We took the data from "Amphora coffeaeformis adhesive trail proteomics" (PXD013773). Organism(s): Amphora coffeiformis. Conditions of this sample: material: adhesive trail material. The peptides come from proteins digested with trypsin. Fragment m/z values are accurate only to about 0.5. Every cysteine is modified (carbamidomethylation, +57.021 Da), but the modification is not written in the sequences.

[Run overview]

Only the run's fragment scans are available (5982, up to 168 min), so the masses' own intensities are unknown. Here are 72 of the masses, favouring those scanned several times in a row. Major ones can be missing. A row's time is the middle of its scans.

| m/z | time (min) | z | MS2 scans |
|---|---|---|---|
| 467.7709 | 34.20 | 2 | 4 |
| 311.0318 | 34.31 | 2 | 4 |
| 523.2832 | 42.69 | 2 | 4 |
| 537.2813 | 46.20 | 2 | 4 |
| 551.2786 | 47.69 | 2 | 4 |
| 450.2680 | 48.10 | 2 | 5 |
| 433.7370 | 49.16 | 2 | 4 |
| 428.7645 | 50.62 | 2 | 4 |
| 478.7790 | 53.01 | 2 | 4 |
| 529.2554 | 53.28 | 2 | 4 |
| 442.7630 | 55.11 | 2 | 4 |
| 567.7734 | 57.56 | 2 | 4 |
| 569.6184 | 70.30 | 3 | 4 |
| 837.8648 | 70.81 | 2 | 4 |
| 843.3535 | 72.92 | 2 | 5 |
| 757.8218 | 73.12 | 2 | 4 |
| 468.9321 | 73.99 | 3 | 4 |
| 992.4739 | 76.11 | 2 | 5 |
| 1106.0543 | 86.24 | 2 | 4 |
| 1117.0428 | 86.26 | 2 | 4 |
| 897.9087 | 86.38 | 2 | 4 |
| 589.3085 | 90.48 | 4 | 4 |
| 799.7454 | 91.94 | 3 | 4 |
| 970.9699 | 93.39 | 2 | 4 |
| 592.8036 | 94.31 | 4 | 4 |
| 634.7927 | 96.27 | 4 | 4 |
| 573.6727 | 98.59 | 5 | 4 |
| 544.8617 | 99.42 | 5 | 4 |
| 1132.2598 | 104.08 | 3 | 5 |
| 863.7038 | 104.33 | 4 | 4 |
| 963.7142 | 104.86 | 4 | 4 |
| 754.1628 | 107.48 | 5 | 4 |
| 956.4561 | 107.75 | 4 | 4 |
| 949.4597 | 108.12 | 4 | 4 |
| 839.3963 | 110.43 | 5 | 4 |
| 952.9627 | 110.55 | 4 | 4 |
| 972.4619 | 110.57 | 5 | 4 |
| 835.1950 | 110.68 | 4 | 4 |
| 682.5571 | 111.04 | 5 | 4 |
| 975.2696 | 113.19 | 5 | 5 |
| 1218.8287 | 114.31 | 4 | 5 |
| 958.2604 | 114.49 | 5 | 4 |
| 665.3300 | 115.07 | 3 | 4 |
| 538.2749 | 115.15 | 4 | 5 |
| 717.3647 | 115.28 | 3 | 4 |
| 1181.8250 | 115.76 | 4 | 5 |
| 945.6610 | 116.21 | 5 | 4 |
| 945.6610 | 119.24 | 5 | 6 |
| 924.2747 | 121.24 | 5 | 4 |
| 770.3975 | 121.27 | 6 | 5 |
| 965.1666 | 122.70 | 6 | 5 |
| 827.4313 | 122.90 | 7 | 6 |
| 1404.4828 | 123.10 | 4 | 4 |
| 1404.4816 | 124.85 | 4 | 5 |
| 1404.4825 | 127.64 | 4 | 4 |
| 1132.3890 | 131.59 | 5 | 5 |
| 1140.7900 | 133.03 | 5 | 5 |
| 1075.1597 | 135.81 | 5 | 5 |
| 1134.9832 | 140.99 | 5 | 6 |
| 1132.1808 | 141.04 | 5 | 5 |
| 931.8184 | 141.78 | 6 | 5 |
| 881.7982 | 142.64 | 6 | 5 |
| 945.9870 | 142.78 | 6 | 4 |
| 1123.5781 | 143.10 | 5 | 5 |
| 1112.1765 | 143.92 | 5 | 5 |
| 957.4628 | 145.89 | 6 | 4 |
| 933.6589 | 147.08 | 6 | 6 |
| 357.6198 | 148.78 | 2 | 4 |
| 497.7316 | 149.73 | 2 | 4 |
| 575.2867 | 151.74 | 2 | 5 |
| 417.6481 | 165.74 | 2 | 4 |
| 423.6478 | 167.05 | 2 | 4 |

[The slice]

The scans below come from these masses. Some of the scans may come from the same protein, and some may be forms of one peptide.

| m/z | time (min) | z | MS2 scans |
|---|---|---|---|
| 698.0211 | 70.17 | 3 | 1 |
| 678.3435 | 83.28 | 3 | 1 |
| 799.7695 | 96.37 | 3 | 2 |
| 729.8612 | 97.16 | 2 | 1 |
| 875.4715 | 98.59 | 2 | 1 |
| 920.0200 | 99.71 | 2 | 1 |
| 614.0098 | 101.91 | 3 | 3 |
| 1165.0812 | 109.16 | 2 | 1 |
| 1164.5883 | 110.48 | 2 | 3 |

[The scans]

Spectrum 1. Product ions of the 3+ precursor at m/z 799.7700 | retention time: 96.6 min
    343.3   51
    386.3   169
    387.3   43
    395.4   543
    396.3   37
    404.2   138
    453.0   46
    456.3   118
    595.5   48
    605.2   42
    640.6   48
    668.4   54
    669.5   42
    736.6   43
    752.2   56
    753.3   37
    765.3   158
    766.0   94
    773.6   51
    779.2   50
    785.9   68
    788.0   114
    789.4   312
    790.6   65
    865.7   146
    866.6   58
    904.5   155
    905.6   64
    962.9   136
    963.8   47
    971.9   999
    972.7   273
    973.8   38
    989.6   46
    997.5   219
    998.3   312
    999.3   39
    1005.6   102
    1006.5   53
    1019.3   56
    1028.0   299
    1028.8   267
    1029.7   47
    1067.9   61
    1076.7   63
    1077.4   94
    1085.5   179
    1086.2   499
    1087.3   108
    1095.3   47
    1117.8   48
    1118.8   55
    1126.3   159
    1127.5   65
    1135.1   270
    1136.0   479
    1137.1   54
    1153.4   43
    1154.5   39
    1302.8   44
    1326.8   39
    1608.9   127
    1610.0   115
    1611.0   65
Leading candidate: KVDLPDNLSIIALTN(deam)GRGDGTVK
Confidence in the match: confident
From: VWFD domain-containing protein (A0A516EZ61)
Fragment ions:
b3	343.3
y4-H2O or y8-H2O(2+)	386.3
y8(2+)	395.4
y4	404.2
b4	456.3
y12(2+)	595.5
b12(2+)	640.6
b6	668.4
y15(2+)	752.2
y8	789.4
y8 13C	790.6
y17(2+)	865.7
y9	904.5
y9 13C	905.6
y19(2+)	971.9
b19(2+)	997.5
y10	1005.6
y10 13C	1006.5
y20(2+)	1028.0
y21(2+)	1085.5
b22(2+) or y22-H2O(2+)	1126.3
y22(2+)	1135.1
y13	1302.8
b15	1608.9
b15 13C	1610.0

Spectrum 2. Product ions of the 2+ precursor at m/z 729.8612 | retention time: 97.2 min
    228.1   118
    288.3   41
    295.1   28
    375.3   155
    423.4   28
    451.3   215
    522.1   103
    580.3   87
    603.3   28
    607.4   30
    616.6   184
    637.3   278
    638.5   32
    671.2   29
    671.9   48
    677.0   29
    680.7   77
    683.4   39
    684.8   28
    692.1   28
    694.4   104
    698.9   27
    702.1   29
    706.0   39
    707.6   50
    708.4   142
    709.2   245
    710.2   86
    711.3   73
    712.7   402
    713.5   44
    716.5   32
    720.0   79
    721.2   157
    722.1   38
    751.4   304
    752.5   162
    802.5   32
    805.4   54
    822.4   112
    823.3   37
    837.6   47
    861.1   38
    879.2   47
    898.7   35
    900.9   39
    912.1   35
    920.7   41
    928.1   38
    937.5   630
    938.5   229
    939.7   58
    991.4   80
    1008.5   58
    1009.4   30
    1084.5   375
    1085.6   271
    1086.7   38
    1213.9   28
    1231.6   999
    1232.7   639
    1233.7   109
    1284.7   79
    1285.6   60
Leading candidate: VQFFWNGEYIR
Confidence in the match: confident
From: VWFD domain-containing protein (A0A516EZ61)
Fragment ions:
b2	228.1
y2	288.3
b3	375.3
y3	451.3
b4	522.1
y4	580.3
y9(2+)	616.6
y5	637.3
y5 13C	638.5
b5	708.4
precursor-H2O(2+)	721.2
y6	751.4
y6 13C	752.5
b6-NH3	805.4
b6	822.4
b6 13C	823.3
y7	937.5
y7 13C	938.5
b8-NH3	991.4
b8	1008.5
b8 13C	1009.4
y8	1084.5
y8 13C	1085.6
y9	1231.6
y9 13C	1232.7
b10	1284.7
b10 13C	1285.6

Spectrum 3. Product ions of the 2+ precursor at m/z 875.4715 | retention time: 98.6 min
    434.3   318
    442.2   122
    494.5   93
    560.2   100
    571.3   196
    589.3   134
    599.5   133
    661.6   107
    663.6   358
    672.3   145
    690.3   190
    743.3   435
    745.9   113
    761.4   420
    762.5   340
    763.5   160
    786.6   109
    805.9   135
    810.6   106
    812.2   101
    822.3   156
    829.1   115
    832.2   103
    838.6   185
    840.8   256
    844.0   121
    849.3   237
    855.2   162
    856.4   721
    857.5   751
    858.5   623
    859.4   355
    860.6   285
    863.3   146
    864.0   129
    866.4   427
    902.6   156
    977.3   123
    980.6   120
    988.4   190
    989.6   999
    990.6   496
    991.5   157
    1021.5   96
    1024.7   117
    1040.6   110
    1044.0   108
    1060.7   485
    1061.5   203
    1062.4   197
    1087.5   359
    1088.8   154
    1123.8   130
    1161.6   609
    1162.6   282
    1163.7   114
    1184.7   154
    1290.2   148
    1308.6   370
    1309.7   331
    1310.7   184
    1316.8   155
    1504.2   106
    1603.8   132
Leading candidate: AGSLLFTAINVNDSVTK
Confidence in the match: confident
From: Adenosylhomocysteinase (ACOF00016_LOCUS9162, A0A7S3L4Z1)
Fragment ions:
y4	434.3
b5	442.2
b6-H2O	571.3
b6	589.3
y6	663.6
b7-H2O	672.3
b7	690.3
b8	761.4
precursor-H2O(2+)	866.4
b10	988.4
y9	989.6
y9 13C	990.6
y10	1060.7
y10 13C	1061.5
b11	1087.5
y11	1161.6
y11 13C	1162.6
b12-NH3	1184.7
y12	1308.6
y12 13C	1309.7
b13	1316.8
b16	1603.8

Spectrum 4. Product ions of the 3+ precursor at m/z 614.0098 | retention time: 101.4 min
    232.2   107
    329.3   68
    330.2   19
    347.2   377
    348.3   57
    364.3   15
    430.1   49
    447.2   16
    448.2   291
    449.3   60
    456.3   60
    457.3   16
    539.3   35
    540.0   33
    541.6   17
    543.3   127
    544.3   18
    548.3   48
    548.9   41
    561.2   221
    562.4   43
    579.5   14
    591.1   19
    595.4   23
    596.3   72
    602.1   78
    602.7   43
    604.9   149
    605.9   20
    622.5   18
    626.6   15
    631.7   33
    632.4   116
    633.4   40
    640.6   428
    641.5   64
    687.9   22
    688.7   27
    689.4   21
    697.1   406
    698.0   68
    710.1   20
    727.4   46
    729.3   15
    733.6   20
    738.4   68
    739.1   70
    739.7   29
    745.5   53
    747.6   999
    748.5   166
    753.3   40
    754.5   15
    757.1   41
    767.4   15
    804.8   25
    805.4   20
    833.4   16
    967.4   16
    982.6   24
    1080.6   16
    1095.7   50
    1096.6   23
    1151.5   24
Against scan 1, the neutral mass is about 557.28 Da lighter. Shared peaks include scan 1's b4 and b12(2+). Moved by the same mass: scan 1's y8 to 232.2 (y2 here), y9 to 347.2 (y3 here), y10 to 448.2 (y4 here), y13 to 745.5 (y7 here).
Leading candidate: KVDLPDNLSIIALTN(deam)GR
Confidence in the match: confident
From: VWFD domain-containing protein (A0A516EZ61)
Fragment ions:
y2	232.2
y3-H2O	329.3
y3	347.2
y4	448.2
y4 13C	449.3
b4	456.3
b4 13C	457.3
b10-H2O(2+)	539.3
y5-H2O	543.3
y5-H2O 13C	544.3
b10(2+)	548.3
y5	561.2
y5 13C	562.4
b11(2+)	604.9
y6	632.4
y6 13C	633.4
b12(2+)	640.6
b13(2+)	697.1
y7-H2O	727.4
b14-H2O(2+)	738.4
y7	745.5
b14(2+)	747.6
b9	982.6
b10	1095.7
b10 13C	1096.6

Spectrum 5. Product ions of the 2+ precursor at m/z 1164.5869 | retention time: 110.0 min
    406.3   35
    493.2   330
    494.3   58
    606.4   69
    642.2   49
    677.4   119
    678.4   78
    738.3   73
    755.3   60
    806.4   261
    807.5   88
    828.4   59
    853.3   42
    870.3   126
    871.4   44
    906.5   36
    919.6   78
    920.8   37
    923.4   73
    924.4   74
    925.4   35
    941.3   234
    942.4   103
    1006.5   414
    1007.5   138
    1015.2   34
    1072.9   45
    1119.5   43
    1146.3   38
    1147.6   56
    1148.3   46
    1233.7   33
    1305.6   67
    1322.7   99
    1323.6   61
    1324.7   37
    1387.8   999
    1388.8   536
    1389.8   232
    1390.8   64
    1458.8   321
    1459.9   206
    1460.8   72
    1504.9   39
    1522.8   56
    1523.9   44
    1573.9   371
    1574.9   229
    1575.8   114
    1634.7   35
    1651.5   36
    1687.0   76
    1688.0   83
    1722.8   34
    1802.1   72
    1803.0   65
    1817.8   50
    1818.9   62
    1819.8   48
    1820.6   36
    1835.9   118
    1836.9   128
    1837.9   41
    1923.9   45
Leading candidate: AIDLNDIDAPNGLSIEAISSSGR
Confidence in the match: confident
From: VWFD domain-containing protein (A0A516EZ61)
Fragment ions:
y4	406.3
y5	493.2
y5 13C	494.3
y6	606.4
b6	642.2
y7	677.4
b7-NH3	738.3
b7	755.3
y8	806.4
y8 13C	807.5
b8-NH3	853.3
b8	870.3
b8 13C	871.4
y9	919.6
b9-H2O	923.4
b9-NH3	924.4
b9-NH3 13C	925.4
b9	941.3
b9 13C	942.4
y10	1006.5
y10 13C	1007.5
y20(2+)	1015.2
y11	1119.5
b13-NH3	1305.6
b13	1322.7
b13 13C	1323.6
y14	1387.8
y14 13C	1388.8
y15	1458.8
y15 13C	1459.9
b15-H2O	1504.9
b15	1522.8
b15 13C	1523.9
y16	1573.9
y16 13C	1574.9
b16-NH3	1634.7
y17	1687.0
y17 13C	1688.0
b17	1722.8
b18-NH3	1818.9
b18-NH3 13C	1819.8
b18	1835.9
b18 13C	1836.9

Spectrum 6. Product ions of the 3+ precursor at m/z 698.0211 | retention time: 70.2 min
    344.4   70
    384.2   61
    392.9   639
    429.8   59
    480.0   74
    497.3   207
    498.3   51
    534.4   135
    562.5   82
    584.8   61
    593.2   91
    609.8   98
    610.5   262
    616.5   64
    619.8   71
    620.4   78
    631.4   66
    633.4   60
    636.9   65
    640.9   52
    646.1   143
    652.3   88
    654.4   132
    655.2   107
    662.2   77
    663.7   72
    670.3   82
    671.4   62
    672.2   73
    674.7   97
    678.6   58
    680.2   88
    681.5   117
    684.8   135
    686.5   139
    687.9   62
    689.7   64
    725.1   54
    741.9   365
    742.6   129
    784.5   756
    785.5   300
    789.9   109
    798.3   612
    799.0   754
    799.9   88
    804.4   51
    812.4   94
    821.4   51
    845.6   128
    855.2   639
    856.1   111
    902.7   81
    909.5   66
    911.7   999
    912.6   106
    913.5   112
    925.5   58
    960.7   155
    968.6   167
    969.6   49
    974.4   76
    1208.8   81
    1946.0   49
Leading candidate: GNVLIIDENGPGKPPDDN(deam)VK
Confidence in the match: leaning
From: VWFD domain-containing protein (A0A516EZ43), if the peptide is right
Fragment ions:
b5	497.3
b5 13C	498.3
y10(2+)	534.4
b6	610.5
y12(2+)	619.8
b13(2+)	654.4
y6-H2O	670.3
y13(2+)	684.8
y14(2+)	741.9
y7	785.5
y15(2+)	798.3
y16(2+)	855.2
y17-H2O(2+)	902.7
y17(2+)	911.7
y8	913.5
b9	968.6
b9 13C	969.6
b19	1946.0

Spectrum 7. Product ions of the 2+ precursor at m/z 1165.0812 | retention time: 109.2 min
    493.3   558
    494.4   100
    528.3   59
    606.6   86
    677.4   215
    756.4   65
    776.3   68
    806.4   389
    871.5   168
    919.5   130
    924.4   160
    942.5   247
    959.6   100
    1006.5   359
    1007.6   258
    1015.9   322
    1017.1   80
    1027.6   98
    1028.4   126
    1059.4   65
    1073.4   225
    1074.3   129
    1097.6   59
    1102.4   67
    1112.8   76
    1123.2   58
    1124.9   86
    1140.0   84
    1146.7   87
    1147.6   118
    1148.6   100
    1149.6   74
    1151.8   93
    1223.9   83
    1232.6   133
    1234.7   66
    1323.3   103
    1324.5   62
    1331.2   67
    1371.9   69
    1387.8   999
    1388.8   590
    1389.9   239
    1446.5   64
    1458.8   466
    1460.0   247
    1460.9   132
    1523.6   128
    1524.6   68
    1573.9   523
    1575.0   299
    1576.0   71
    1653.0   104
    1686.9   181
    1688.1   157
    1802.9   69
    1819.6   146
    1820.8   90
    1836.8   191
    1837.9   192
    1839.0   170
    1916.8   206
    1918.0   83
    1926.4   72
Relative to scan 5, this peptide measures about 0.99 Da heavier. Recurring here: scan 5's y7, y8, y9, y10, y14, y15, y16 and y17.
Leading candidate: AIDLN(deam)DIDAPNGLSIEAISSSGR
Confidence in the match: fairly confident
From: VWFD domain-containing protein (A0A516EZ61)
Fragment ions:
y5	493.3
y5 13C	494.4
b5	528.3
y7	677.4
b7	756.4
y8	806.4
b8	871.5
y9	919.5
b9-H2O	924.4
b9	942.5
y10	1006.5
y10 13C	1007.6
y20(2+)	1015.9
y21(2+)	1073.4
y14	1387.8
y14 13C	1388.8
y15	1458.8
y15 13C	1460.0
y16	1573.9
y16 13C	1575.0
y17	1686.9
y17 13C	1688.1

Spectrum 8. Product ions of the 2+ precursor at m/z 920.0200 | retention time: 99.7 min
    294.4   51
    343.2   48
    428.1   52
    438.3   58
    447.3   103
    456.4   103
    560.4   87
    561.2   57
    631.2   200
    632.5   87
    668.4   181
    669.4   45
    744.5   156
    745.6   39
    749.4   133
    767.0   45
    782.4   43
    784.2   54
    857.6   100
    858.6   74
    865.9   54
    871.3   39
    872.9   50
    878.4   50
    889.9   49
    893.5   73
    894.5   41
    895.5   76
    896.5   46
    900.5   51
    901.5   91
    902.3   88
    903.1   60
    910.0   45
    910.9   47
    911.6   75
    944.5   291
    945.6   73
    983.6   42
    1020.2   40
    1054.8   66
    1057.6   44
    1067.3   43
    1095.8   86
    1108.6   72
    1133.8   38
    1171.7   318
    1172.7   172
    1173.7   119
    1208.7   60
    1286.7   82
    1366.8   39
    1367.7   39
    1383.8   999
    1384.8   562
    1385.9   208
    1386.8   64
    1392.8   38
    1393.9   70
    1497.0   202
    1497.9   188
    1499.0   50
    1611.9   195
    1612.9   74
Compared with scan 1, this peptide measures about 558.26 Da lighter. Shared peaks include that scan's b3, b4 and b6. Moved by the same mass, divided by the ion's charge: scan 1's y10 to 447.3 (y4 here), y13 to 744.5 (y7 here), y20(2+) to 749.4 (y14(2+) here).
Leading candidate: KVDLPDNLSIIALTNGR
Confidence in the match: confident
From: VWFD domain-containing protein (A0A516EZ61)
Fragment ions:
b3	343.2
b4-H2O	438.3
y4	447.3
b4	456.4
y5	560.4
y6	631.2
b6	668.4
b6 13C	669.4
y7	744.5
y7 13C	745.6
y14(2+)	749.4
b7	782.4
y8	857.6
b8-NH3	878.4
b8	895.5
b8 13C	896.5
y9	944.5
y9 13C	945.6
y10	1057.6
b10	1095.8
y11	1171.7
y11 13C	1172.7
b11	1208.7
y12	1286.7
y13-NH3	1366.8
y13-NH3 13C	1367.7
y13	1383.8
y13 13C	1384.8
b13	1392.8
y14	1497.0
y14 13C	1497.9
y15	1611.9
y15 13C	1612.9

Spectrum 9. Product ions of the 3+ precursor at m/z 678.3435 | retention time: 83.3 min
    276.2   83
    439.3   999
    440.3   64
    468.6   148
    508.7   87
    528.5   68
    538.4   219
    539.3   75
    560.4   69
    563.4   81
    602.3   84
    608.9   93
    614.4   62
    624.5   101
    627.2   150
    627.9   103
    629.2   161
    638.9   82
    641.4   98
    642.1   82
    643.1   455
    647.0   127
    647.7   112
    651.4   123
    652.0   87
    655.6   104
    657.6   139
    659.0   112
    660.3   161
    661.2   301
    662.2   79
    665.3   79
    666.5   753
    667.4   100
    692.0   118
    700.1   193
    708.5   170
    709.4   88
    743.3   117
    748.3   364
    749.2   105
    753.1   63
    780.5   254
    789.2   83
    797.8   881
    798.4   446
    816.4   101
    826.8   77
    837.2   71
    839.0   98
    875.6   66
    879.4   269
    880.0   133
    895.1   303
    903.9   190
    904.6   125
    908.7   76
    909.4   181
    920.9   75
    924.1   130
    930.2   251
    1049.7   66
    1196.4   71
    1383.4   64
Leading candidate: LINGDPAVTEGEEGLVYTR
Confidence in the match: fairly confident
From: Uncharacterized protein (A0A516EZ42)
Fragment ions:
y2	276.2
y3	439.3
y3 13C	440.3
y4	538.4
y4 13C	539.3
y11(2+)	627.2
y5	651.4
b14(2+)	692.0
y6	708.5
y6 13C	709.4
b15(2+)	748.3
b8	780.5
b16-H2O(2+)	789.2
b16(2+)	797.8
b17(2+)	879.4
y17-H2O(2+)	895.1
y17(2+)	903.9
b18-H2O(2+)	920.9
b18(2+)	930.2
b11-H2O	1049.7
b12	1196.4

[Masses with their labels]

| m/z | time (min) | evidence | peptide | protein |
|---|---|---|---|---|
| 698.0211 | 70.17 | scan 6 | GNVLIIDENGPGKPPDDN(deam)VK (uncertain) | VWFD domain-containing protein (A0A516EZ43), if the peptide is right |
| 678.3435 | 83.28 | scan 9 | LINGDPAVTEGEEGLVYTR | Uncharacterized protein (A0A516EZ42) |
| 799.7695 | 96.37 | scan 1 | KVDLPDNLSIIALTN(deam)GRGDGTVK | VWFD domain-containing protein (A0A516EZ61) |
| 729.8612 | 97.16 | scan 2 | VQFFWNGEYIR | VWFD domain-containing protein (A0A516EZ61) |
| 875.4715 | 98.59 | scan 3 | AGSLLFTAINVNDSVTK | Adenosylhomocysteinase (A0A7S3L4Z1) |
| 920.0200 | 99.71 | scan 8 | KVDLPDNLSIIALTNGR | VWFD domain-containing protein (A0A516EZ61) |
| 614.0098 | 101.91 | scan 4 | KVDLPDNLSIIALTN(deam)GR | VWFD domain-containing protein (A0A516EZ61) |
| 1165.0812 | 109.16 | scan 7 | AIDLN(deam)DIDAPNGLSIEAISSSGR | VWFD domain-containing protein (A0A516EZ61) |
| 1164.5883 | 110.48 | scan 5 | AIDLNDIDAPNGLSIEAISSSGR | VWFD domain-containing protein (A0A516EZ61) |

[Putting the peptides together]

- Scans 1, 2, 4, 5, 7 and 8: 4 peptides of VWFD domain-containing protein (A0A516EZ61). These scans cover residues 213-235 and 334-367 of its 999 residues.